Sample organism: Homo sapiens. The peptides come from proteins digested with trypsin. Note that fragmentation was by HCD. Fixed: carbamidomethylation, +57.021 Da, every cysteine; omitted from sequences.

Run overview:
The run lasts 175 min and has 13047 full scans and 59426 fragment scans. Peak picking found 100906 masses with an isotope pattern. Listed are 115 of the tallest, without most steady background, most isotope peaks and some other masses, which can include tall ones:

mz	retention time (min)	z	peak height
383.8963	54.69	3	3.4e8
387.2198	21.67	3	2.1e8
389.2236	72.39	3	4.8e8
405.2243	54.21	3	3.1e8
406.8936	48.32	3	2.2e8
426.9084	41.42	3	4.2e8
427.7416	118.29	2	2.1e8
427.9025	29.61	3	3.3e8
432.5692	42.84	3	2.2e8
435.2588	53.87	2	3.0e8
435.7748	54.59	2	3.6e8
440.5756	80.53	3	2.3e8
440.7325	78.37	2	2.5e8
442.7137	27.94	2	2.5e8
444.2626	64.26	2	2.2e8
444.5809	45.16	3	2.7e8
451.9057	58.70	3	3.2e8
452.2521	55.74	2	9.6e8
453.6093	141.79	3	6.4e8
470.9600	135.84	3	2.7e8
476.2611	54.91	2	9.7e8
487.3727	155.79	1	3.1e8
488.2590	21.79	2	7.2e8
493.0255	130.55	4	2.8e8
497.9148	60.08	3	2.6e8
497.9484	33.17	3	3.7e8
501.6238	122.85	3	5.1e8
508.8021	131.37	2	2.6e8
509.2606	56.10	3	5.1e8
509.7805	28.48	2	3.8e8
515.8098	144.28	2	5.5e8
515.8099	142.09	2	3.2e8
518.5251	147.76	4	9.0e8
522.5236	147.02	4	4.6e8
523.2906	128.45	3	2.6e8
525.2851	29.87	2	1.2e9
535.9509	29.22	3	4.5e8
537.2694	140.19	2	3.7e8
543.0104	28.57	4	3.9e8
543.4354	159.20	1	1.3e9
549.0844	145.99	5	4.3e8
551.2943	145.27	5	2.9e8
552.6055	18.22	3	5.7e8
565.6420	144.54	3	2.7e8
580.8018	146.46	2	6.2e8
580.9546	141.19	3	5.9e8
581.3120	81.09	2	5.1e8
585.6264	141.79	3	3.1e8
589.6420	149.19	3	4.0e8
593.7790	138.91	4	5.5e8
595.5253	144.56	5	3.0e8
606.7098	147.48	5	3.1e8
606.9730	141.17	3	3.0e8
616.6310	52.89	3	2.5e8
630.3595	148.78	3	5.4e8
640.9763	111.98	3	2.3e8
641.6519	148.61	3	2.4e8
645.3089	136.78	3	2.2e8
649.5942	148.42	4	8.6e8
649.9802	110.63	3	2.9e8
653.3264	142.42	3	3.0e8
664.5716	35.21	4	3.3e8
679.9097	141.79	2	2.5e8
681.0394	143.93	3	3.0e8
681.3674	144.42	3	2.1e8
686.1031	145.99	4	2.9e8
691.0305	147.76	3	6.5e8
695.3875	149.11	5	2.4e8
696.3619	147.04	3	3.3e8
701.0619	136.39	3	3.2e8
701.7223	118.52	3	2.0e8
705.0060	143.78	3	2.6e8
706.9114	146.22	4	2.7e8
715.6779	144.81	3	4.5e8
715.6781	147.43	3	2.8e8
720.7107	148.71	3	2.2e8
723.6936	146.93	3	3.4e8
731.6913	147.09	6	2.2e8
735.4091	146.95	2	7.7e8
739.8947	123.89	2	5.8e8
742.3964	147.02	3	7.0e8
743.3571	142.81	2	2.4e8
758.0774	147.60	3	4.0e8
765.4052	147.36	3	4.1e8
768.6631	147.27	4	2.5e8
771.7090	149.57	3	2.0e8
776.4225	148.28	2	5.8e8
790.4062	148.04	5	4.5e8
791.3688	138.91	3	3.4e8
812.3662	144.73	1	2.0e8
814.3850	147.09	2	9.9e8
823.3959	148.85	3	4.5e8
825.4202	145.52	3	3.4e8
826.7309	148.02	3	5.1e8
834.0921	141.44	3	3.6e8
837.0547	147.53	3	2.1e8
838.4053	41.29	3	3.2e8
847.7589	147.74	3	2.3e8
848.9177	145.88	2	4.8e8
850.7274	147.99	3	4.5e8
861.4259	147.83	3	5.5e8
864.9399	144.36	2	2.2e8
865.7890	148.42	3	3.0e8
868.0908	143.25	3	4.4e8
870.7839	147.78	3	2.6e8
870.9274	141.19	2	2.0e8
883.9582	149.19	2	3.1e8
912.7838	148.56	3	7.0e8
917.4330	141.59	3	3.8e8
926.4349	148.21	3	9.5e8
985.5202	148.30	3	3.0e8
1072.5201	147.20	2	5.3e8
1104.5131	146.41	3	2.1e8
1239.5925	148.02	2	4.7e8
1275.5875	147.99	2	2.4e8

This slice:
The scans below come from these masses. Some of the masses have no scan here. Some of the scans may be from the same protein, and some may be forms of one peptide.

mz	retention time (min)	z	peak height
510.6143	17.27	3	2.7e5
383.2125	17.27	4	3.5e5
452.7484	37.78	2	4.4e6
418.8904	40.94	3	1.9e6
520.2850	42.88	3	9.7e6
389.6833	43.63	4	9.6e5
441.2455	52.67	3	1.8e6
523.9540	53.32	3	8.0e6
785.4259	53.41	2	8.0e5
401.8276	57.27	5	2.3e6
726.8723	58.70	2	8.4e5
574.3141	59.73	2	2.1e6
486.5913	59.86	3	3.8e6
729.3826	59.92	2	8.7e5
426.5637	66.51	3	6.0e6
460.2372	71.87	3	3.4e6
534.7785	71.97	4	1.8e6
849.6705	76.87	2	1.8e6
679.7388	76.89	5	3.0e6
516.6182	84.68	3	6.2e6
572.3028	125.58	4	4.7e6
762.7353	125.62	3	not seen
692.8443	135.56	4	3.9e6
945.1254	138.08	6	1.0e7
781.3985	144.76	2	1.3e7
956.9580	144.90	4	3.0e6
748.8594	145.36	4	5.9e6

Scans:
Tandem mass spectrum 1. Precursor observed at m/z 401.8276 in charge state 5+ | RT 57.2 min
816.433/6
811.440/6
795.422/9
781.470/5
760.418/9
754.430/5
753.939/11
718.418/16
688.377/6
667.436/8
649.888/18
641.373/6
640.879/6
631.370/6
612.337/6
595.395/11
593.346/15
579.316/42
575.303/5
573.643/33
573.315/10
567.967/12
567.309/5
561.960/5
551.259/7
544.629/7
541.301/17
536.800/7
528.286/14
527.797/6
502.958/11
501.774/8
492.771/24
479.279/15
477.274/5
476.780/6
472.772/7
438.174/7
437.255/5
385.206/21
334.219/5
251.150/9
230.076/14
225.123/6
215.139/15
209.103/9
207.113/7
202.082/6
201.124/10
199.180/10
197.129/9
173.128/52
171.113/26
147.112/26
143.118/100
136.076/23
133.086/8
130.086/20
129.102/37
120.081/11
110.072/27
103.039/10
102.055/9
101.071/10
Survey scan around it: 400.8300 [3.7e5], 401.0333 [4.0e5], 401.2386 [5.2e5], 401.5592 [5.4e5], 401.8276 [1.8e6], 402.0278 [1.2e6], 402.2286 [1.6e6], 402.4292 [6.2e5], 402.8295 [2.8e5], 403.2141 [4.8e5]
Identified fragments: 147.112 (y1 +K) | 667.436 (y5) | 334.219 (y5^2+) | 781.470 (y6 +N) | 472.772 (y7^2+ +Y) | 536.800 (y8^2+ +Q) | 593.346 (y9^2+ +L) | 649.888 (y10^2+ +L) | 718.418 (y11^2+ +H) | 479.279 (y11^3+) | 753.939 (y12^2+ +A) | 502.958 (y12^3+) | 811.440 (y13^2+ +D) | 541.301 (y13^3+) | 579.316 (y14^3+ +N) | 612.337 (y15^3+ +V) | 171.113 (b2 +VA) | 129.102 (y1-H2O) | 130.086 (y1-NH3) | 528.286 (y8-NH3^2+) | 641.373 (y10-NH3^2+) | 143.118 (a2) | 202.082 (int ND-CO) | 209.103 (int AH) | 230.076 (int ND) | 251.150 (int HL) | 438.174 (int NDAH) | 101.071 (imm Q) | 110.072 (imm H) | 136.076 (imm Y)
Candidates, best first: {"VAVNDAHLLQYNHRVKK": 0.99}
From: Galectin-3 (LGALS3, P17931)

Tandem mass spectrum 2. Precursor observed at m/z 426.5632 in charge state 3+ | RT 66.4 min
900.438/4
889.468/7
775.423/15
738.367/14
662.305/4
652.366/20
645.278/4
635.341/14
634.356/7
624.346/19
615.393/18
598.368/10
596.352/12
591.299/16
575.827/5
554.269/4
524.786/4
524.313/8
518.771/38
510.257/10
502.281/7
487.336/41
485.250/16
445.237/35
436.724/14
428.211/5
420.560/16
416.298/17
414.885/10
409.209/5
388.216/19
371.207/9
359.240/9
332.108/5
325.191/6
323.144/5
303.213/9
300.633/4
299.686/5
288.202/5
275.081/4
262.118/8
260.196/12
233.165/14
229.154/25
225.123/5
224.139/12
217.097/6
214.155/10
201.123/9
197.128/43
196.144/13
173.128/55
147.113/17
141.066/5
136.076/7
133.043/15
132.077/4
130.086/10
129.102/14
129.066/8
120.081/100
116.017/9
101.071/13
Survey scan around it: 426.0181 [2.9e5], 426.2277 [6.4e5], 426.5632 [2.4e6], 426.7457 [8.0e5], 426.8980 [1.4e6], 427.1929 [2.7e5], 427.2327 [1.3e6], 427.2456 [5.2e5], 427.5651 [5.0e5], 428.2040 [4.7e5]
Identified fragments: 147.113 (y1 +K) | 303.213 (y2 +R) | 416.298 (y3 +L) | 487.336 (y4 +A) | 615.393 (y5 +Q) | 775.423 (y6 +C) | 388.216 (y6^2+) | 889.468 (y7 +N) | 445.237 (y7^2+) | 518.771 (y8^2+ +F) | 129.102 (y1-H2O) | 130.086 (y1-NH3) | 598.368 (y5-NH3) | 299.686 (y5-NH3^2+) | 436.724 (y7-NH3^2+) | 510.257 (y8-NH3^2+) | 224.139 (b2-H2O) | 225.123 (b2-NH3) | 371.207 (b3-H2O) | 485.250 (b4-H2O) | 645.278 (b5-H2O) | 101.071 (a1) | 214.155 (a2) | 420.560 (precursor-H2O^3+) | 262.118 (int FN) | 275.081 (int NC) | 120.081 (imm F) | 133.043 (imm C(cam))
Candidates, best first: {"QLFNCQALRK": 0.99}
From: Leucine-rich repeat-containing protein 7 (LRRC7, Q96NW7)

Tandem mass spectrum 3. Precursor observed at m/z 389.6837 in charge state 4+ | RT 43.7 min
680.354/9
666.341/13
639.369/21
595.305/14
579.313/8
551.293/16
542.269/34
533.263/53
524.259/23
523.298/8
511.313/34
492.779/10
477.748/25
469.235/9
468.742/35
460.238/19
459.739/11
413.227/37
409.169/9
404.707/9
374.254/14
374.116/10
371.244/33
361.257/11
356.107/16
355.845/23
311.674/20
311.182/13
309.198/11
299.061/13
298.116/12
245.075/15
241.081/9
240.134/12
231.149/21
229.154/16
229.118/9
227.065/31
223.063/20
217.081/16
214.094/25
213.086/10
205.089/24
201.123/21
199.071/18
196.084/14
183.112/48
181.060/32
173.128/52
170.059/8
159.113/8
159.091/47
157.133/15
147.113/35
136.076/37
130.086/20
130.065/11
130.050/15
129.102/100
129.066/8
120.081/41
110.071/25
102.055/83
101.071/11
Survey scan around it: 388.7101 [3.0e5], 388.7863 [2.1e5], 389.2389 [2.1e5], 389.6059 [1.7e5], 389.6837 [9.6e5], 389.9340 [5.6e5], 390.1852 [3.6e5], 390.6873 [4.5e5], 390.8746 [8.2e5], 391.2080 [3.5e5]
Identified fragments: 147.113 (y1 +K) | 374.254 (y3 +RA) | 511.313 (y4 +H) | 639.369 (y5 +Q) | 413.227 (y6^2+ +W) | 477.748 (y7^2+ +E) | 542.269 (y8^2+ +E) | 245.075 (b2 +ED) | 374.116 (b3 +E) | 129.102 (y1-H2O) | 130.086 (y1-NH3) | 201.123 (y2-NH3) | 311.674 (y5-NH3^2+) | 404.707 (y6-NH3^2+) | 468.742 (y7-H2O^2+) | 469.235 (y7-NH3^2+) | 533.263 (y8-H2O^2+) | 227.065 (b2-H2O) | 356.107 (b3-H2O) | 102.055 (a1) | 217.081 (a2) | 229.118 (int EV) | 101.071 (imm Q) | 110.071 (imm H) | 159.091 (imm W)
Candidates, best first: {"EDEVEEWQHRAK": 0.99}
From: Ezrin (EZR, P15311)

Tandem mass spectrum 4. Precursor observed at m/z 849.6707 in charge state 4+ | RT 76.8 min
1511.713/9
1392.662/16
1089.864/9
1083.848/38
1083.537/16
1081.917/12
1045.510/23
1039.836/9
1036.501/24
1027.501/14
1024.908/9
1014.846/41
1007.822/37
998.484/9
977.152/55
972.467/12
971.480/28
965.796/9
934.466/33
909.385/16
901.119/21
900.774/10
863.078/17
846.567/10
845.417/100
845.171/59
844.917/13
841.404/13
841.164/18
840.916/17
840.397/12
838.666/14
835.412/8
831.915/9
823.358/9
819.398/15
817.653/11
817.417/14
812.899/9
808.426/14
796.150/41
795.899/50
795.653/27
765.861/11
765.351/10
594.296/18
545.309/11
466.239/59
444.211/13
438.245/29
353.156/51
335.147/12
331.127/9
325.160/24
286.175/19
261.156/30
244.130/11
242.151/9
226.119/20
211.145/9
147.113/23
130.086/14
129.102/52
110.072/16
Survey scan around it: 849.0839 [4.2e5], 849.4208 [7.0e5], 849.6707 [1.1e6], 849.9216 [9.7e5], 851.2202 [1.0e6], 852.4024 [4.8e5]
Identified fragments: 147.113 (y1 +K) | 261.156 (y2 +N) | 545.309 (y5 +GNI) | 934.466 (y8 +PYE) | 819.398 (y21^3+) | 863.078 (y22^3+ +M) | 900.774 (y23^3+ +L) | 977.152 (y25^3+ +QT) | 1014.846 (y26^3+ +I) | 795.653 (y27^4+ +H) | 353.156 (b4) | 466.239 (b5 +I) | 594.296 (b6 +Q) | 808.426 (b8 +TL) | 1083.537 (b11 +MGS) | 1007.822 (b27^3+) | 1045.510 (b28^3+ +I) | 129.102 (y1-H2O) | 130.086 (y1-NH3) | 244.130 (y2-NH3) | 1392.662 (y24-NH3^2+) | 335.147 (b4-H2O) | 325.160 (a4) | 438.245 (a5) | 844.917 (precursor-H2O^4+) | 845.171 (precursor-NH3^4+) | 226.119 (int QP) | 242.151 (int IQ) | 110.072 (imm H) | 795.899 (y27^4+ isotope) | 796.150 (y27^4+ 2nd isotope) | 845.417 (precursor-NH3^4+ isotope)
Candidates, best first: {"AGSHIQTLMGSQSLQHRSREQQPYEGNINK with an M+1 precursor": 0.80}
From: Leucine-rich repeat-containing protein 7 (LRRC7, Q96NW7), if the peptide is right

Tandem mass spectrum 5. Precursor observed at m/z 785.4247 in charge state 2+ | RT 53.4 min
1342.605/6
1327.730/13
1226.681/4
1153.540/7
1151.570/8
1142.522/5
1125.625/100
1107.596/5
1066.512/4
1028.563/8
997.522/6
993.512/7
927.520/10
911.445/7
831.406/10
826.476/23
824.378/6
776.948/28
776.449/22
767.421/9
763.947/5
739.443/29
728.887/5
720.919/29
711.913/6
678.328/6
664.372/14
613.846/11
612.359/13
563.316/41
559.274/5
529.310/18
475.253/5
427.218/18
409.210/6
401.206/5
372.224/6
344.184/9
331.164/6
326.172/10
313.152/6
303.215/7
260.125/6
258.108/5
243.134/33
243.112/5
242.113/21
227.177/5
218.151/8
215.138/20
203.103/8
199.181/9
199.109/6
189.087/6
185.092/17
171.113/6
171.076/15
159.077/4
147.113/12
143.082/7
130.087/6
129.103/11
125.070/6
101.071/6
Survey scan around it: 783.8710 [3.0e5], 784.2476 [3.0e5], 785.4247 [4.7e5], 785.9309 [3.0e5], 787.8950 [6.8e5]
Identified fragments: 147.113 (y1 +K) | 303.215 (y2 +R) | 529.310 (y4 +PE) | 739.443 (y6 +PL) | 826.476 (y7 +S) | 927.520 (y8 +T) | 1028.563 (y9 +T) | 1125.625 (y10 +P) | 563.316 (y10^2+) | 1226.681 (y11 +T) | 613.846 (y11^2+) | 1327.730 (y12 +T) | 664.372 (y12^2+) | 728.887 (y13^2+ +E) | 243.134 (b2 +LE) | 344.184 (b3 +T) | 831.406 (b8) | 129.103 (y1-H2O) | 130.087 (y1-NH3) | 1107.596 (y10-H2O) | 326.172 (b3-H2O) | 427.218 (b4-H2O) | 215.138 (a2) | 171.076 (int TS-H2O) | 171.113 (int TP-CO) | 185.092 (int SP) | 189.087 (int TS) | 199.109 (int TP) | 203.103 (int TT) | 401.206 (int TTPT)
Candidates, best first: {"LETTPTTSPLPERK": 0.99}
From: Leucine-rich repeat-containing protein 7 (LRRC7, Q96NW7)

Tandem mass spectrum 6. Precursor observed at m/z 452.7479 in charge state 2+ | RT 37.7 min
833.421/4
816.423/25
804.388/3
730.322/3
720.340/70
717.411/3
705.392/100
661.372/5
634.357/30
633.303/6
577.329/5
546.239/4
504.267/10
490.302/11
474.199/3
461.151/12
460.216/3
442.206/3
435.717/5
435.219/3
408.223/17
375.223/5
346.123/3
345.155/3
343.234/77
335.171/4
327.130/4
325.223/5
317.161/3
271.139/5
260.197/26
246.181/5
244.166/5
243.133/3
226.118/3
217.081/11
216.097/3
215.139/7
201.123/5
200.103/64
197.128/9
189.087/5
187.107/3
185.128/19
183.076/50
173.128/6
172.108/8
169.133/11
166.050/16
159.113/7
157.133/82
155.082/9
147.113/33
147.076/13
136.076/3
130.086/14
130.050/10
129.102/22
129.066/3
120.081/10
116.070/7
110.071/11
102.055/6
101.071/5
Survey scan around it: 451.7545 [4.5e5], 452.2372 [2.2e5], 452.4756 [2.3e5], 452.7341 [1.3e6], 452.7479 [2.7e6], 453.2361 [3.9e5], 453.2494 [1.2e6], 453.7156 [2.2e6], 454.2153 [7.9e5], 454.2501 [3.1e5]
Identified fragments: 147.113 (y1 +K) | 246.181 (y2 +V) | 343.234 (y3 +P) | 490.302 (y4 +F) | 577.329 (y5 +S) | 634.357 (y6 +G) | 705.392 (y7 +A) | 200.103 (b2 +AQ) | 271.139 (b3 +A) | 129.102 (y1-H2O) | 130.086 (y1-NH3) | 325.223 (y3-H2O) | 816.423 (y8-NH3) | 408.223 (y8-H2O^2+) | 183.076 (b2-NH3) | 172.108 (a2) | 129.066 (int AG) | 169.133 (int PV-CO) | 197.128 (int PV) | 216.097 (int AGS) | 101.071 (imm Q) | 120.081 (imm F)
Candidates, best first: {"AQAGSFPVK": 0.99}
From: Leucine-rich repeat-containing protein 7 (LRRC7, Q96NW7)
Probably mixed in: ALSEEDLK, 2+, precursor 452.74. Ions: 185.128 (b2) | 260.197 (y2) | 375.223 (y3) | 504.267 (y4) | 720.340 (y6) | 833.421 (y7)

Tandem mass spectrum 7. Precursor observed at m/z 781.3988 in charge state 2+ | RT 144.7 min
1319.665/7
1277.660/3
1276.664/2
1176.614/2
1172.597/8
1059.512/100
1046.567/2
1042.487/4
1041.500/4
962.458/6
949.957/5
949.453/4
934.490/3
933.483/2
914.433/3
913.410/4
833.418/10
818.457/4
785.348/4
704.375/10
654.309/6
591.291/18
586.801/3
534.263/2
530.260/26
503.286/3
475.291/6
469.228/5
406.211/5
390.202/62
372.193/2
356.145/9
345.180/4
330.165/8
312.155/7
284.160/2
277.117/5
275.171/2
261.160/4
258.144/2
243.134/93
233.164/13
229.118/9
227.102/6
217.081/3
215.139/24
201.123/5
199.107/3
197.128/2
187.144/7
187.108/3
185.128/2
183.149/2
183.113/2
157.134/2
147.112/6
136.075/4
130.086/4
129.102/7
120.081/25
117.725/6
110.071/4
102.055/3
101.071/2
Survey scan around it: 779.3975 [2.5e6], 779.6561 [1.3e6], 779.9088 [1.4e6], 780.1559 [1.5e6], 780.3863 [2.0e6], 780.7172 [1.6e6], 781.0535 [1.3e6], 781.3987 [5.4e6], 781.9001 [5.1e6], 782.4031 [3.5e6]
Identified fragments: 147.112 (y1 +K) | 275.171 (y2 +Q) | 406.211 (y3 +M) | 591.291 (y5 +GQ) | 704.375 (y6 +I) | 833.418 (y7 +E) | 962.458 (y8 +E) | 1059.512 (y9 +P) | 530.260 (y9^2+) | 1172.597 (y10 +L) | 586.801 (y10^2+) | 1319.665 (y11 +F) | 243.134 (b2 +LE) | 390.202 (b3 +F) | 503.286 (b4 +L) | 129.102 (y1-H2O) | 130.086 (y1-NH3) | 258.144 (y2-NH3) | 1041.500 (y9-H2O) | 1042.487 (y9-NH3) | 372.193 (b3-H2O) | 215.139 (a2) | 475.291 (a4) | 199.107 (int PE-CO) | 227.102 (int PE) | 233.164 (int FL-CO) | 261.160 (int FL) | 277.117 (int EF) | 356.145 (int PEE) | 469.228 (int LPEE) | 654.309 (int PEEIGQ) | 101.071 (imm Q) | 102.055 (imm E) | 120.081 (imm F)
Candidates, best first: {"LEFLPEEIGQMQK": 0.99}
From: Leucine-rich repeat-containing protein 7 (LRRC7, Q96NW7)

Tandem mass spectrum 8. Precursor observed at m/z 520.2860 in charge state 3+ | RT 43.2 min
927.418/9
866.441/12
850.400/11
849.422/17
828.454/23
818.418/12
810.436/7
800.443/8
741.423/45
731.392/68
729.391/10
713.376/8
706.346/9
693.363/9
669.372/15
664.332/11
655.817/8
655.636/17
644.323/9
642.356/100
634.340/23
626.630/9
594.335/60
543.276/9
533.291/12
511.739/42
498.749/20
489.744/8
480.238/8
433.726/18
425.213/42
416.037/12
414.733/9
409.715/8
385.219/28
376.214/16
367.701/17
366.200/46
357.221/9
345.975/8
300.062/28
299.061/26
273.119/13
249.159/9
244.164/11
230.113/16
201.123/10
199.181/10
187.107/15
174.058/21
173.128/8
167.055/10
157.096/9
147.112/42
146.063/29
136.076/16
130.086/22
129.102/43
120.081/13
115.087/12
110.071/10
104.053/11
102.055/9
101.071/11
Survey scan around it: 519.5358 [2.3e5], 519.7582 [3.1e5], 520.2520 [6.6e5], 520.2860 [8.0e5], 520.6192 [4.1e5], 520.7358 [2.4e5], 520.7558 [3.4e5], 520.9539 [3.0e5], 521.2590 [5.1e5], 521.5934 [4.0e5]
Identified fragments: 147.112 (y1 +K) | 533.291 (y5) | 634.340 (y6 +T) | 731.392 (y7 +P) | 366.200 (y7^2+) | 818.418 (y8 +S) | 409.715 (y8^2+) | 642.356 (b6) | 741.423 (b7 +V) | 828.454 (b8 +S) | 414.733 (b8^2+) | 129.102 (y1-H2O) | 130.086 (y1-NH3) | 713.376 (y7-H2O) | 543.276 (y11-H2O^2+) | 810.436 (b8-H2O) | 357.221 (int IRS) | 102.055 (imm E)
Candidates, best first: {"VIRSADVSPTTEGVK": 0.90}
From: Tripartite motif-containing protein 2 (TRIM2, Q9C040)

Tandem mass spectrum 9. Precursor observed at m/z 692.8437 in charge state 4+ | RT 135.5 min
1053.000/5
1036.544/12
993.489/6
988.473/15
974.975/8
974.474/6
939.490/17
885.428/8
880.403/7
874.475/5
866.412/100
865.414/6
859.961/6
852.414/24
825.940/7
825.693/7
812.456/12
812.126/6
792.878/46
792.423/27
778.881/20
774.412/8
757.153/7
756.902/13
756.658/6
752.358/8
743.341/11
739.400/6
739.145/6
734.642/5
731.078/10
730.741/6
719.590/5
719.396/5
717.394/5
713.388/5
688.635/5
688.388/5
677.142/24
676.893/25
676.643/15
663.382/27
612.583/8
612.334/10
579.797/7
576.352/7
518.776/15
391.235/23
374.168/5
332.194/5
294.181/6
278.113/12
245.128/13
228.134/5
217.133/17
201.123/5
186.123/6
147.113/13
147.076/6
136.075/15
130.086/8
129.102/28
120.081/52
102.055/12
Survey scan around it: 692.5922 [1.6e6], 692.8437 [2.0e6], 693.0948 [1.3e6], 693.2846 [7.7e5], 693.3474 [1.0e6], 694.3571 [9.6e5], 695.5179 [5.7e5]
Identified fragments: 147.113 (y1 +K) | 294.181 (y2 +F) | 391.235 (y3 +P) | 576.352 (y5 +GK) | 663.382 (y6 +S) | 332.194 (y6^2+) | 792.423 (y7 +E) | 939.490 (y8 +F) | 1036.544 (y9 +P) | 518.776 (y9^2+) | 885.428 (y22^3+) | 743.341 (b12^2+) | 792.878 (b13^2+ +V) | 866.412 (b14^2+ +F) | 988.473 (b16^2+ +PF) | 1053.000 (b17^2+ +E) | 129.102 (y1-H2O) | 130.086 (y1-NH3) | 774.412 (y7-H2O) | 201.123 (a2) | 186.123 (int GK) | 217.133 (int FP-CO) | 245.128 (int FP) | 374.168 (int PFE) | 102.055 (imm E) | 120.081 (imm F)
Candidates, best first: {"LDNNWGREERQSVFPFESGKPFK with an M+1 precursor": 0.99}
From: Galectin-3 (LGALS3, P17931)

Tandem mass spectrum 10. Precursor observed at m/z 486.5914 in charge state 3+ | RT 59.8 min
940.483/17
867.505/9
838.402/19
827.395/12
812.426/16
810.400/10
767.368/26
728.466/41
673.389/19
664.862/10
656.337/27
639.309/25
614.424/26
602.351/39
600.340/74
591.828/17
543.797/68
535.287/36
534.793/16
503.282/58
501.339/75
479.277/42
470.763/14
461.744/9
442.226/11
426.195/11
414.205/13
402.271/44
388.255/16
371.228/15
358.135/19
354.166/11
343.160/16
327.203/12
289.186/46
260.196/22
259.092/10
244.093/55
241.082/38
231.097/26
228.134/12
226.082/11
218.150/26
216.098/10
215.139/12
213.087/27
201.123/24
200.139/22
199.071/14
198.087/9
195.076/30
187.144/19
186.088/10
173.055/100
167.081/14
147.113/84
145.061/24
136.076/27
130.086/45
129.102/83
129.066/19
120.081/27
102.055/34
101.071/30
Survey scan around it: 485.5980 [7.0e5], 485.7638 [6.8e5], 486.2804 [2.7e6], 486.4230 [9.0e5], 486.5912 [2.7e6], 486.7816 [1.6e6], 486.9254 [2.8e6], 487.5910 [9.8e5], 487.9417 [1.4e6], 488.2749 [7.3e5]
Identified fragments: 147.113 (y1 +K) | 260.196 (y2 +I) | 388.255 (y3 +Q) | 503.282 (y4 +D) | 602.351 (y5 +V) | 673.389 (y6 +A) | 479.277 (y8^2+ +RQ) | 543.797 (y9^2+ +E) | 600.340 (y10^2+ +L) | 664.862 (y11^2+ +E) | 259.092 (b2 +EE) | 656.337 (b11^2+) | 129.102 (y1-H2O) | 130.086 (y1-NH3) | 371.228 (y3-NH3) | 470.763 (y8-NH3^2+) | 534.793 (y9-H2O^2+) | 535.287 (y9-NH3^2+) | 591.828 (y10-NH3^2+) | 241.082 (b2-H2O) | 354.166 (b3-H2O) | 639.309 (b5-H2O) | 767.368 (b6-H2O) | 838.402 (b7-H2O) | 102.055 (a1) | 231.097 (a2) | 216.098 (int DQ-CO) | 244.093 (int DQ) | 343.160 (int VDQ) | 101.071 (imm Q)
Candidates, best first: {"EELERQAVDQIK": 0.99}
From: Ezrin (EZR, P15311)

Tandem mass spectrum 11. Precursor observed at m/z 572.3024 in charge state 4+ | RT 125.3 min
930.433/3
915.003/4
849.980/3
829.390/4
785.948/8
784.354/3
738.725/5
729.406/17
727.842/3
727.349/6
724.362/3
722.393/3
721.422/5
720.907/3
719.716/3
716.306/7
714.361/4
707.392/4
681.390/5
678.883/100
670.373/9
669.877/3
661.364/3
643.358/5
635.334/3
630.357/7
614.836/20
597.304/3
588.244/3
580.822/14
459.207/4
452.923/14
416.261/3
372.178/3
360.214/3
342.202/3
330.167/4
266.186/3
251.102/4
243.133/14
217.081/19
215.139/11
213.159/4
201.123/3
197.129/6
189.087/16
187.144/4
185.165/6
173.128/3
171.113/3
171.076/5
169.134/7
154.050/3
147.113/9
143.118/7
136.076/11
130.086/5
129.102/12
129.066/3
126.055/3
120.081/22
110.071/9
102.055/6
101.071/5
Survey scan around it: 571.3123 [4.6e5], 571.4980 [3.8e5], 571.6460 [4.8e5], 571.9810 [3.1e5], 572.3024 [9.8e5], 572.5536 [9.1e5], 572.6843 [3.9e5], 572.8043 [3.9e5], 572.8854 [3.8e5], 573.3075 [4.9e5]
Identified fragments: 147.113 (y1 +K) | 416.261 (y7^2+) | 580.822 (y10^2+ +AEE) | 630.357 (y11^2+ +V) | 678.883 (y12^2+ +P) | 452.923 (y12^3+) | 729.406 (y13^2+ +T) | 785.948 (y14^2+ +L) | 849.980 (y15^2+ +Q) | 217.081 (b2 +SE) | 330.167 (b3 +L) | 459.207 (b4 +E) | 588.244 (b5 +E) | 716.306 (b6 +Q) | 829.390 (b7 +L) | 930.433 (b8 +T) | 129.102 (y1-H2O) | 130.086 (y1-NH3) | 669.877 (y12-H2O^2+) | 670.373 (y12-NH3^2+) | 189.087 (a2) | 143.118 (int VA-CO) | 169.134 (int PV-CO) | 171.113 (int VA) | 173.128 (int LS-CO) | 187.144 (int LT-CO) | 197.129 (int PV) | 201.123 (int LS) | 215.139 (int LT) | 243.133 (int EL) | 372.178 (int ELE) | 101.071 (imm Q) | 102.055 (imm E)
Candidates, best first: {"SELEEQLTPVAEETRARLSK": 0.99}
From: Apolipoprotein E (APOE, P02649)

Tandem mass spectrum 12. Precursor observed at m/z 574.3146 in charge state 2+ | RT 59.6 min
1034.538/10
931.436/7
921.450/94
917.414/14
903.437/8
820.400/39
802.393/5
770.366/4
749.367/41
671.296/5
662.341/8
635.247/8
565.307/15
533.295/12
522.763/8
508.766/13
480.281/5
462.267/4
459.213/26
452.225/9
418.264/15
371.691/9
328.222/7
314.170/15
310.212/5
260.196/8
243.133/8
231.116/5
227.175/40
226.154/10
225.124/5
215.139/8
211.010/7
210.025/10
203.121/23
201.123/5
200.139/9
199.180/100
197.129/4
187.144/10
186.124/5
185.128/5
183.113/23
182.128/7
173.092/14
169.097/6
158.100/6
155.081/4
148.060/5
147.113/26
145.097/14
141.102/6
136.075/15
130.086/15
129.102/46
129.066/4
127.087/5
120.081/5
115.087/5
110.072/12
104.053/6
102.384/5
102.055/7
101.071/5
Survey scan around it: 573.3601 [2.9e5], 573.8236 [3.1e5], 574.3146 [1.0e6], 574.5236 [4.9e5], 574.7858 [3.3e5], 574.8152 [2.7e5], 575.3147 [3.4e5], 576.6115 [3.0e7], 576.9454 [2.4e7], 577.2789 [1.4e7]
Identified fragments: 147.113 (y1 +K) | 260.196 (y2 +L) | 418.264 (y4 +GT) | 533.295 (y5 +D) | 662.341 (y6 +E) | 749.367 (y7 +S) | 820.400 (y8 +A) | 921.450 (y9 +T) | 1034.538 (y10 +L) | 227.175 (b2 +LL) | 328.222 (b3 +T) | 129.102 (y1-H2O) | 130.086 (y1-NH3) | 802.393 (y8-H2O) | 903.437 (y9-H2O) | 452.225 (y9-H2O^2+) | 508.766 (y10-H2O^2+) | 310.212 (b3-H2O) | 199.180 (a2) | 565.307 (precursor-H2O^2+) | 145.097 (int TA-CO) | 155.081 (int TA-H2O) | 173.092 (int TA) | 187.144 (int LT-CO) | 197.129 (int LT-H2O) | 215.139 (int LT) | 102.055 (imm E)
Candidates, best first: {"LLTASEDGTLK": 0.99}
From: Striatin-4 (STRN4, Q9NRL3)

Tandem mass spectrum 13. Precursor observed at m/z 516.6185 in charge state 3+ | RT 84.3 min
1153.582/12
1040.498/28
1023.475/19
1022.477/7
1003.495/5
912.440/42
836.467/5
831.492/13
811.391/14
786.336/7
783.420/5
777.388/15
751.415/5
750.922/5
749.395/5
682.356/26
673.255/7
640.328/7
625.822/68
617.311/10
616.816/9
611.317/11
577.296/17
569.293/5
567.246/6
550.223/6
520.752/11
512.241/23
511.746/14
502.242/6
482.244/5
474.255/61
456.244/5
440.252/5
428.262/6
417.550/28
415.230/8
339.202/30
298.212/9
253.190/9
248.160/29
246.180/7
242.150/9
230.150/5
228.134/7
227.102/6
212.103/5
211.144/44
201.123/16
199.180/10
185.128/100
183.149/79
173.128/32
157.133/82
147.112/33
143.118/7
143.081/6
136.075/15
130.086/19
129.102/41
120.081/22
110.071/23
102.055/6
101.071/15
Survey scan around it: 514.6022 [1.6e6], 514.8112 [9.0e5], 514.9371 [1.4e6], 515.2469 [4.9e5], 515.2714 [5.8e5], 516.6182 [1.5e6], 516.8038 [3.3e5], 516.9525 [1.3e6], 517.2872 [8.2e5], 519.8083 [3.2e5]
Identified fragments: 147.112 (y1 +K) | 248.160 (y2 +T) | 474.255 (y4 +PE) | 611.317 (y5 +H) | 682.356 (y6 +A) | 811.391 (y7 +E) | 912.440 (y8 +T) | 1040.498 (y9 +Q) | 520.752 (y9^2+) | 1153.582 (y10 +L) | 577.296 (y10^2+) | 625.822 (y11^2+ +P) | 417.550 (y11^3+) | 185.128 (b2 +AL) | 298.212 (b3 +I) | 129.102 (y1-H2O) | 130.086 (y1-NH3) | 230.150 (y2-H2O) | 456.244 (y4-H2O) | 1023.475 (y9-NH3) | 511.746 (y9-H2O^2+) | 512.241 (y9-NH3^2+) | 616.816 (y11-H2O^2+) | 617.311 (y11-NH3^2+) | 157.133 (a2) | 183.149 (int IP-CO) | 211.144 (int IP) | 227.102 (int PE) | 242.150 (int LQ) | 339.202 (int PLQ) | 440.252 (int PLQT) | 569.293 (int PLQTE) | 640.328 (int PLQTEA) | 101.071 (imm Q) | 102.055 (imm E) | 110.071 (imm H)
Candidates, best first: {"ALIPLQTEAHPETK": 0.99}
From: Leucine-rich repeat-containing protein 7 (LRRC7, Q96NW7)

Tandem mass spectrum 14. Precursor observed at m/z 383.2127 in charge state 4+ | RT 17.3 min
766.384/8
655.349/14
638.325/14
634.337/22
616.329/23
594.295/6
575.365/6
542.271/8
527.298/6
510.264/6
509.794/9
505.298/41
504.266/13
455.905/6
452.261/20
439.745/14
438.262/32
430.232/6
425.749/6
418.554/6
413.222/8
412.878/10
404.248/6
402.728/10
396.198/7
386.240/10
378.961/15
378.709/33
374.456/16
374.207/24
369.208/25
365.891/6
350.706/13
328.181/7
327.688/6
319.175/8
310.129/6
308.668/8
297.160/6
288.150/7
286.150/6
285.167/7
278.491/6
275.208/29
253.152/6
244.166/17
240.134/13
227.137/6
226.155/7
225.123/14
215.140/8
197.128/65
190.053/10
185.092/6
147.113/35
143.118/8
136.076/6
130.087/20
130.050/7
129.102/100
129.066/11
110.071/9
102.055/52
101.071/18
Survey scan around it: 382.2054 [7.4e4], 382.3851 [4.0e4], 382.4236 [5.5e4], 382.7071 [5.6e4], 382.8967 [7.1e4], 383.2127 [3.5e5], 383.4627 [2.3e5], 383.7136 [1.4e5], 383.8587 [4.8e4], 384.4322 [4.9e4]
Identified fragments: 147.113 (y1 +K) | 275.208 (y2 +K) | 404.248 (y3 +E) | 505.298 (y4 +T) | 253.152 (y4^2+) | 634.337 (y5 +E) | 430.232 (y10^3+) | 527.298 (b4) | 655.349 (b5 +Q) | 328.181 (b5^2+) | 129.102 (y1-H2O) | 130.087 (y1-NH3) | 386.240 (y3-H2O) | 616.329 (y5-H2O) | 308.668 (y5-H2O^2+) | 225.123 (b2-NH3) | 510.264 (b4-NH3) | 638.325 (b5-NH3) | 319.175 (b5-H2O^2+) | 766.384 (b6-NH3) | 439.745 (b7-H2O^2+) | 504.266 (b8-H2O^2+) | 101.071 (a1) | 378.709 (precursor-H2O^4+) | 378.961 (precursor-NH3^4+) | 413.222 (int RQQ) | 542.271 (int ERQQ) | 102.055 (imm E)
Candidates, best first: {"QLERQQLETEKK": 0.99}
From: Ezrin (EZR, P15311)

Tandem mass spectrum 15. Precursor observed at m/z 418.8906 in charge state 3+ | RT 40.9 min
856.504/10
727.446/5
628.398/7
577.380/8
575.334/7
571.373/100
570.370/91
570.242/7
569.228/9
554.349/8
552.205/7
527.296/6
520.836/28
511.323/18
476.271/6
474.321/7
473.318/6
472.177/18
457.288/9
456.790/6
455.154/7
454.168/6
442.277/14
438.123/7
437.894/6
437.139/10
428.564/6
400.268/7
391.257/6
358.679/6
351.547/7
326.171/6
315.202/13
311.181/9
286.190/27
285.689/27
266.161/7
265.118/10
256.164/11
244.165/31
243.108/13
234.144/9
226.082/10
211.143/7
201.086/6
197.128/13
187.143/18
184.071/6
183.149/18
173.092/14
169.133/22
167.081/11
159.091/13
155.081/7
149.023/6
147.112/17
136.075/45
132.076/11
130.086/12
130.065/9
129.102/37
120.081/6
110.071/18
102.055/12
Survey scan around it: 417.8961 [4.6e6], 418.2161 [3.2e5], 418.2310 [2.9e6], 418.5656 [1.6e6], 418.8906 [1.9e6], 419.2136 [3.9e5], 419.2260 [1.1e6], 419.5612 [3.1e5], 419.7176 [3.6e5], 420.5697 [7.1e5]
Identified fragments: 147.112 (y1 +K) | 244.165 (y2 +P) | 315.202 (y3 +A) | 511.323 (y5 +PV) | 256.164 (y5^2+) | 129.102 (y1-H2O) | 130.086 (y1-NH3) | 265.118 (a2) | 102.055 (imm E) | 110.071 (imm H) | 136.075 (imm Y) | 159.091 (imm W)
Candidates, best first: {"YEHKWPVAPK": 0.90}
From: Leucine-rich repeat-containing protein 7 (LRRC7, Q96NW7)
Probably mixed in: NQNDPLPGRIK, 3+, precursor 417.90. Ions: 243.108 (b2) | 472.177 (b4) | 473.318 (y4) | 569.228 (b5) | 570.370 (y5)

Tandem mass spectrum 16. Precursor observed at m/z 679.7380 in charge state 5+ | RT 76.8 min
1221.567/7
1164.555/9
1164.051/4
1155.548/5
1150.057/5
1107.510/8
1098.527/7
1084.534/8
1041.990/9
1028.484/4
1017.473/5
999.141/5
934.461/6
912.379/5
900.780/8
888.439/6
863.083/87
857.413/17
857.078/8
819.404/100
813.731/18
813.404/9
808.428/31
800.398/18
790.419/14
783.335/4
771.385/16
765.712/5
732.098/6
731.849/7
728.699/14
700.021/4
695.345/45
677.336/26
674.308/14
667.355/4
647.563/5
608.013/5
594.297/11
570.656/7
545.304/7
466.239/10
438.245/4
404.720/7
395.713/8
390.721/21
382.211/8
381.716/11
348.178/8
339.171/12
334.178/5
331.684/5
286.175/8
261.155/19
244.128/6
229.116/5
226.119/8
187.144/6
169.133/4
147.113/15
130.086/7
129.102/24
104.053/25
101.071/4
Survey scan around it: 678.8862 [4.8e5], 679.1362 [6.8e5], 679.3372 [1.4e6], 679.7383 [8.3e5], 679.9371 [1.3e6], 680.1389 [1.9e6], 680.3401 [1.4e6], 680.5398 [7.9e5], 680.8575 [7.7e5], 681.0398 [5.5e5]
Identified fragments: 147.113 (y1 +K) | 261.155 (y2 +N) | 545.304 (y5 +GNI) | 934.461 (y8 +PYE) | 728.699 (y18^3+) | 771.385 (y19^3+ +Q) | 800.398 (y20^3+ +S) | 819.404 (y21^3+ +G) | 863.083 (y22^3+ +M) | 900.780 (y23^3+ +L) | 466.239 (b5) | 594.297 (b6 +Q) | 695.345 (b7 +T) | 348.178 (b7^2+) | 808.428 (b8 +L) | 404.720 (b8^2+) | 129.102 (y1-H2O) | 130.086 (y1-NH3) | 244.128 (y2-NH3) | 677.336 (b7-H2O) | 339.171 (b7-H2O^2+) | 790.419 (b8-H2O) | 395.713 (b8-H2O^2+) | 101.071 (a2) | 438.245 (a5) | 667.355 (a7) | 226.119 (int QP) | 104.053 (imm M)
Candidates, best first: {"AGSHIQTLMGSQSLQHRSREQQPYEGNINK": 0.90}
From: Leucine-rich repeat-containing protein 7 (LRRC7, Q96NW7)

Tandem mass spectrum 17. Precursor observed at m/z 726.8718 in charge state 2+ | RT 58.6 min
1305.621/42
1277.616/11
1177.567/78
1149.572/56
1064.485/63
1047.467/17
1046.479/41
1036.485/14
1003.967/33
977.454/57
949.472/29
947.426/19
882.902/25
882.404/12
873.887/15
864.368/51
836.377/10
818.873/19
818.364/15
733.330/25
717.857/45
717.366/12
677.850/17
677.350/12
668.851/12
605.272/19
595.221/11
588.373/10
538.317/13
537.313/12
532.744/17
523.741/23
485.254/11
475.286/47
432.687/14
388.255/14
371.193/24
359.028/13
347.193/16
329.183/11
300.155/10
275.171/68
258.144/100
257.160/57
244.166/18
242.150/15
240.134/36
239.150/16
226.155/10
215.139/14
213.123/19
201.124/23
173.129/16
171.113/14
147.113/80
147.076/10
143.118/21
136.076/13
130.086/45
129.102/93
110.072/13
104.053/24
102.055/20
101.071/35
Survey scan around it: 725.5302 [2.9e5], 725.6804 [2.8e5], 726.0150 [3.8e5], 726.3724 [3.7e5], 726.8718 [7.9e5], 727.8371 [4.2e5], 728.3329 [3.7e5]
Identified fragments: 147.113 (y1 +K) | 275.171 (y2 +Q) | 388.255 (y3 +I) | 475.286 (y4 +S) | 588.373 (y5 +I) | 605.272 (b5) | 733.330 (b6 +Q) | 864.368 (b7 +M) | 432.687 (b7^2+) | 977.454 (b8 +I) | 1064.485 (b9 +S) | 532.744 (b9^2+) | 1177.567 (b10 +I) | 1305.621 (b11 +Q) | 129.102 (y1-H2O) | 130.086 (y1-NH3) | 257.160 (y2-H2O) | 258.144 (y2-NH3) | 1046.479 (b9-H2O) | 1047.467 (b9-NH3) | 523.741 (b9-H2O^2+) | 836.377 (a7) | 1036.485 (a9) | 1149.572 (a10) | 717.366 (precursor-H2O^2+) | 717.857 (precursor-NH3^2+) | 173.129 (int IS-CO) | 201.124 (int IS) | 242.150 (int IQ) | 329.183 (int SIQ) | 101.071 (imm Q) | 102.055 (imm E) | 104.053 (imm M)
Candidates, best first: {"MSRTEQMISIQK with an M+1 precursor": 0.99}
From: Ephexin-1 (NGEF, Q8N5V2)

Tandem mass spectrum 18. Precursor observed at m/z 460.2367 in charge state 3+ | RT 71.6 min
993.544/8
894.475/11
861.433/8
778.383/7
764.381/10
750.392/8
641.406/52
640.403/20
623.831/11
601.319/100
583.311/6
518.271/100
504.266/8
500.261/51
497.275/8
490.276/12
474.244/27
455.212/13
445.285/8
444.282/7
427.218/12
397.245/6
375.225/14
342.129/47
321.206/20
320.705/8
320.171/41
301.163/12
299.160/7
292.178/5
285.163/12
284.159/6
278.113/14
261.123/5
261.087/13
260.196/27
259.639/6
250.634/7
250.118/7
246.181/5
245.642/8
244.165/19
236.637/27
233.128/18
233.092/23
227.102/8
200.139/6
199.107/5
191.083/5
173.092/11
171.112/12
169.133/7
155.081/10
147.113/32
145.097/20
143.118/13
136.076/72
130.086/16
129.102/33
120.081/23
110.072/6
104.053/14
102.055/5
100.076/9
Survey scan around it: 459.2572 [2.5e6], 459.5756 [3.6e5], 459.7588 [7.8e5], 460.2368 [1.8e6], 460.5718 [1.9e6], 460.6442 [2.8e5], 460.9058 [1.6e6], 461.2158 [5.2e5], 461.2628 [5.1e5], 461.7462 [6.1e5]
Identified fragments: 147.113 (y1 +K) | 260.196 (y2 +L) | 375.225 (y3 +D) | 504.266 (y4 +E) | 601.319 (y5 +P) | 301.163 (y5^2+) | 764.381 (y6 +Y) | 861.433 (y7 +P) | 320.171 (b2 +RY) | 518.271 (b4 +PT) | 259.639 (b4^2+) | 778.383 (b6 +PY) | 129.102 (y1-H2O) | 130.086 (y1-NH3) | 583.311 (y5-H2O) | 500.261 (b4-H2O) | 250.634 (b4-H2O^2+) | 299.160 (b5-H2O^2+) | 292.178 (a2) | 490.276 (a4) | 750.392 (a6) | 171.112 (int PT-CO) | 199.107 (int PT) | 227.102 (int PE) | 233.128 (int YP-CO) | 261.123 (int YP) | 342.129 (int PED) | 455.212 (int PEDL) | 102.055 (imm E) | 136.076 (imm Y)
Candidates, best first: {"RYPTPYPEDLK": 0.99}
From: Leucine-rich repeat-containing protein 7 (LRRC7, Q96NW7)

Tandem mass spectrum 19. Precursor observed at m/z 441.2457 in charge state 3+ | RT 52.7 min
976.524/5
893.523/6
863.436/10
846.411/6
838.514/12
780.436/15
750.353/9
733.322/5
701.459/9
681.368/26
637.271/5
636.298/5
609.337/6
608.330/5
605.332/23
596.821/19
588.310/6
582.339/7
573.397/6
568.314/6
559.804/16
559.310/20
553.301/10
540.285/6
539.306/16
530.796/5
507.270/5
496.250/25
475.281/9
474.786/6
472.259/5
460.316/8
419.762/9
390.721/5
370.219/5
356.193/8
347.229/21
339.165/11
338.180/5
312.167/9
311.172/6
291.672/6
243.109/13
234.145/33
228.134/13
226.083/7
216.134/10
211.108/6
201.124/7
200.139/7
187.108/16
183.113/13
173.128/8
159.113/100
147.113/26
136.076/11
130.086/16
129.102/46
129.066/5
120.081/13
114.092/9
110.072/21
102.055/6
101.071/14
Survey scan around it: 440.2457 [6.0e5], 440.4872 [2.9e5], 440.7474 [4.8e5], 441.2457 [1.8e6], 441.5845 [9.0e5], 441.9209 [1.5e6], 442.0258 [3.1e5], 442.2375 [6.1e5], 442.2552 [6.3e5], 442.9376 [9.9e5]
Identified fragments: 312.167 (y3 +HGV) | 496.250 (y5 +PS) | 681.368 (y7 +GK) | 780.436 (y8 +V) | 390.721 (y8^2+) | 893.523 (y9 +L) | 568.314 (y11^2+ +QN) | 187.108 (b2 +SV) | 559.310 (y11-H2O^2+) | 559.804 (y11-NH3^2+) | 609.337 (y12-NH3^2+) | 159.113 (a2) | 356.193 (int QNL) | 101.071 (imm Q) | 110.072 (imm H)
Candidates, best first: {"SVQNLVGKPSHGV": 0.99}
From: Leucine-rich repeat-containing protein 7 (LRRC7, Q96NW7)

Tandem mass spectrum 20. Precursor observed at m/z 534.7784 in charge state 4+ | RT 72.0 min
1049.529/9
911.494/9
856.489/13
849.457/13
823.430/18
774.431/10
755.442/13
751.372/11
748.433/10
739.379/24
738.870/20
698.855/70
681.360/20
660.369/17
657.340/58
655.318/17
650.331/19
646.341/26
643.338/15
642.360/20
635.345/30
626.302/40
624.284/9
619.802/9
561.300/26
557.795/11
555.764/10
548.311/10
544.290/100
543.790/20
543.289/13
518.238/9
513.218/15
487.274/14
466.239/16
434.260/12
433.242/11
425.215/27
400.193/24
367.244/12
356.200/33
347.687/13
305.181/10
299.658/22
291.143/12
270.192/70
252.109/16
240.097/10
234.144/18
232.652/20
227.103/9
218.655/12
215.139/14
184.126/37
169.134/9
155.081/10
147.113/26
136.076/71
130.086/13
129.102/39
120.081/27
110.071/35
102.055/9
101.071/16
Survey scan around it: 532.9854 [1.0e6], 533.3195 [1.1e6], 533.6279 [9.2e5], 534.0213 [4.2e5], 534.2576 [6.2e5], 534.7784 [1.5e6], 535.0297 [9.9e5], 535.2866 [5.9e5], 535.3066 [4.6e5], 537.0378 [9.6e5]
Identified fragments: 147.113 (y1 +K) | 234.144 (y2 +S) | 305.181 (y3 +A) | 433.242 (y4 +Q) | 561.300 (y5 +Q) | 660.369 (y6 +V) | 823.430 (y7 +Y) | 1049.529 (y9 +PE) | 270.192 (b2 +RI) | 367.244 (b3 +P) | 184.126 (b3^2+) | 232.652 (b4^2+ +P) | 487.274 (b8^2+) | 544.290 (b9^2+ +N) | 657.340 (b11^2+ +PE) | 738.870 (b12^2+ +Y) | 129.102 (y1-H2O) | 130.086 (y1-NH3) | 543.289 (y5-H2O) | 642.360 (y6-H2O) | 643.338 (y6-NH3) | 227.103 (int PE) | 252.109 (int HN) | 624.284 (int PFQHN) | 101.071 (imm Q) | 102.055 (imm E) | 110.071 (imm H) | 120.081 (imm F) | 136.076 (imm Y)
Candidates, best first: {"RIPPPFQHNPEYVQQASK": 0.99}
From: Leucine-rich repeat-containing protein 7 (LRRC7, Q96NW7)

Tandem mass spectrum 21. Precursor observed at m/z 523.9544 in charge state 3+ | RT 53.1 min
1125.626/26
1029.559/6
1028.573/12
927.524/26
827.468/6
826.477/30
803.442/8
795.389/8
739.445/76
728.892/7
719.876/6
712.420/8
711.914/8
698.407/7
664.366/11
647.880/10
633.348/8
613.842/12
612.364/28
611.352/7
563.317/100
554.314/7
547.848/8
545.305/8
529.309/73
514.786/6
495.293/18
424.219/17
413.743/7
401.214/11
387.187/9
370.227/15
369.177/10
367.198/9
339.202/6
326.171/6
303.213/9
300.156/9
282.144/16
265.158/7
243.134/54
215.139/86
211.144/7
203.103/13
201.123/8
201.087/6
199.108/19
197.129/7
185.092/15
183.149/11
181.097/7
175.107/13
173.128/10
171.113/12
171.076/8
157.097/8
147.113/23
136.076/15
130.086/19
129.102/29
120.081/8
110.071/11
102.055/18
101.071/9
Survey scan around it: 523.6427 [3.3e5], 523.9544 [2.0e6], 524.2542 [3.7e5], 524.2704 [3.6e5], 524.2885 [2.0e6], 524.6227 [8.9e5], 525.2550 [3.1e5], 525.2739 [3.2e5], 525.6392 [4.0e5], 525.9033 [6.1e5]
The same neutral mass as scan 5, at another charge and at about the same time. Shared peaks include that scan's y7, y8, y9, y10, y10^2+, y11^2+, y12^2+ and y13^2+.
Identified fragments: 147.113 (y1 +K) | 303.213 (y2 +R) | 529.309 (y4 +PE) | 265.158 (y4^2+) | 739.445 (y6 +PL) | 370.227 (y6^2+) | 826.477 (y7 +S) | 413.743 (y7^2+) | 927.524 (y8 +T) | 1028.573 (y9 +T) | 514.786 (y9^2+) | 1125.626 (y10 +P) | 563.317 (y10^2+) | 613.842 (y11^2+ +T) | 664.366 (y12^2+ +T) | 728.892 (y13^2+ +E) | 243.134 (b2 +LE) | 129.102 (y1-H2O) | 130.086 (y1-NH3) | 554.314 (y10-H2O^2+) | 719.876 (y13-H2O^2+) | 326.171 (b3-H2O) | 215.139 (a2) | 157.097 (int SP-CO) | 171.113 (int TP-CO) | 175.107 (int TT-CO) | 181.097 (int TP-H2O) | 183.149 (int PL-CO) | 185.092 (int SP) | 199.108 (int TP) | 203.103 (int TT) | 211.144 (int PL) | 282.144 (int TTP-H2O) | 300.156 (int TTP) | 387.187 (int PTTS) | 102.055 (imm E)
Candidates, best first: {"LETTPTTSPLPERK": 0.99}
From: Leucine-rich repeat-containing protein 7 (LRRC7, Q96NW7)

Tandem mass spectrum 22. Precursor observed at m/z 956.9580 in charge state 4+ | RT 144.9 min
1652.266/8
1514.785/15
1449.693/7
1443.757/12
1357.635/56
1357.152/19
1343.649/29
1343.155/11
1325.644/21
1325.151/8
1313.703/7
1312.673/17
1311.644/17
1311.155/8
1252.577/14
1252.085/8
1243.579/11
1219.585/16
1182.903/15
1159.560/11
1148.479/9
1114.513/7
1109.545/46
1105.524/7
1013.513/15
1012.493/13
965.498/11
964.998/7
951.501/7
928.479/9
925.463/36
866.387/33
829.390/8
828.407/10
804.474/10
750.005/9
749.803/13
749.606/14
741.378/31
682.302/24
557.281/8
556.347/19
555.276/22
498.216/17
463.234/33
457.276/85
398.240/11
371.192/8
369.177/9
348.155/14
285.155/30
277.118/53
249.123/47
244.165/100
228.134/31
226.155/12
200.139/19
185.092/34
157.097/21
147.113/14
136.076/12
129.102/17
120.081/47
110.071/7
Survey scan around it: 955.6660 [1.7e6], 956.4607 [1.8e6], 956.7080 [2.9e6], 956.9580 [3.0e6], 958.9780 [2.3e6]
Identified fragments: no ion series assigned
Candidates, best first: no confident match

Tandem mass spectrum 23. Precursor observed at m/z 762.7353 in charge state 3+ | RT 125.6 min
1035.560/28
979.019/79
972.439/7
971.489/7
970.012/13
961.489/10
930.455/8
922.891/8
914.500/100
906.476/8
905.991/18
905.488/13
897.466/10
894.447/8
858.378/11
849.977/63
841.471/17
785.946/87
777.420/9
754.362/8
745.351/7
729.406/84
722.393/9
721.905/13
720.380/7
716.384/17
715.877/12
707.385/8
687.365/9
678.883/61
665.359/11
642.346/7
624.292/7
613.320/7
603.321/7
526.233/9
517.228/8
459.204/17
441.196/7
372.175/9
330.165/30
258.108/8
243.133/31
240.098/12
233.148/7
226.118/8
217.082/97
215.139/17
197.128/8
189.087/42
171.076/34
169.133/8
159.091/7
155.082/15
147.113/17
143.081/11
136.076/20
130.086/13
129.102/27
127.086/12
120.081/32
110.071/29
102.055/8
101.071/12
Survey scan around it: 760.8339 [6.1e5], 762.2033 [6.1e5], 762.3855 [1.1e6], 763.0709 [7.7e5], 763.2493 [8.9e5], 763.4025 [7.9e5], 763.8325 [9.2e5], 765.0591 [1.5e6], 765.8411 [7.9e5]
Same neutral mass as scan 11, at another charge and at about the same time. Recurring here: scan 11's b2, b3, b4, y1, y12^2+, y13^2+, y14^2+ and y15^2+.
Identified fragments: 147.113 (y1 +K) | 678.883 (y12^2+) | 729.406 (y13^2+ +T) | 785.946 (y14^2+ +L) | 849.977 (y15^2+ +Q) | 914.500 (y16^2+ +E) | 979.019 (y17^2+ +E) | 1035.560 (y18^2+ +L) | 217.082 (b2 +SE) | 330.165 (b3 +L) | 459.204 (b4 +E) | 129.102 (y1-H2O) | 130.086 (y1-NH3) | 841.471 (y15-NH3^2+) | 905.488 (y16-H2O^2+) | 905.991 (y16-NH3^2+) | 970.012 (y17-H2O^2+) | 441.196 (b4-H2O) | 961.489 (b17-H2O^2+) | 189.087 (a2) | 169.133 (int PV-CO) | 197.128 (int PV) | 215.139 (int LT) | 240.098 (int EQ-H2O) | 243.133 (int EL) | 258.108 (int EQ) | 372.175 (int ELE) | 101.071 (imm Q) | 102.055 (imm E)
Candidates, best first: {"SELEEQLTPVAEETRARLSK": 0.90}
From: Apolipoprotein E (APOE, P02649)

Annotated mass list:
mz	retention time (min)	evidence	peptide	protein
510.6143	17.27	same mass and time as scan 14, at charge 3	QLERQQLETEKK	EZR
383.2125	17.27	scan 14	QLERQQLETEKK	EZR
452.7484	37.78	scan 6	AQAGSFPVK	LRRC7
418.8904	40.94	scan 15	YEHKWPVAPK	LRRC7
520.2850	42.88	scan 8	VIRSADVSPTTEGVK	TRIM2
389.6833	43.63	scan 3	EDEVEEWQHRAK	EZR
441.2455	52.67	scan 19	SVQNLVGKPSHGV	LRRC7
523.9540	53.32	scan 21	LETTPTTSPLPERK	LRRC7
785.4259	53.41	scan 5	LETTPTTSPLPERK	LRRC7
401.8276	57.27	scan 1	VAVNDAHLLQYNHRVKK	LGALS3
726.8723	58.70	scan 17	MSRTEQMISIQK with an M+1 precursor	NGEF
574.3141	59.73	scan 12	LLTASEDGTLK	STRN4
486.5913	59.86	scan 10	EELERQAVDQIK	EZR
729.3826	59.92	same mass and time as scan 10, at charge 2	EELERQAVDQIK	EZR
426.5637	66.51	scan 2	QLFNCQALRK	LRRC7
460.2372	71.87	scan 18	RYPTPYPEDLK	LRRC7
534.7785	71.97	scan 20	RIPPPFQHNPEYVQQASK	LRRC7
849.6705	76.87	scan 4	AGSHIQTLMGSQSLQHRSREQQPYEGNINK with an M+1 precursor (uncertain)	LRRC7, if the peptide is right
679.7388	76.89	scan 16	AGSHIQTLMGSQSLQHRSREQQPYEGNINK	LRRC7
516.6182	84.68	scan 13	ALIPLQTEAHPETK	LRRC7
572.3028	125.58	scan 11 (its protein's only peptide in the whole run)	SELEEQLTPVAEETRARLSK	APOE (rests on one peptide)
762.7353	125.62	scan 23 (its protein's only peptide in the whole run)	SELEEQLTPVAEETRARLSK	APOE (rests on one peptide)
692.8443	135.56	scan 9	LDNNWGREERQSVFPFESGKPFK with an M+1 precursor	LGALS3
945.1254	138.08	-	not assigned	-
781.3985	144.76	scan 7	LEFLPEEIGQMQK	LRRC7
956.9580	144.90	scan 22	not assigned	-
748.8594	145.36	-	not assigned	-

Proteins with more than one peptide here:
- Scans 1 and 9: 2 peptides of Galectin-3 (LGALS3, P17931). These scans cover residues 177-199 and 211-227 of its 250 residues.
- Scans 2, 5, 6, 7, 13, 15, 16, 18, 19, 20 and 21: 10 peptides of Leucine-rich repeat-containing protein 7 (LRRC7, Q96NW7). These scans cover residues 64-73, 357-369, 405-418, 567-577, 582-594, 613-622, 862-875, 1047-1064, 1184-1192 and 1373-1402 of its 1537 residues. Scan 4 may belong here too.
- Scans 3, 10 and 14: 3 peptides of Ezrin (EZR, P15311). These scans cover residues 317-328, 401-412 and 439-450 of its 586 residues.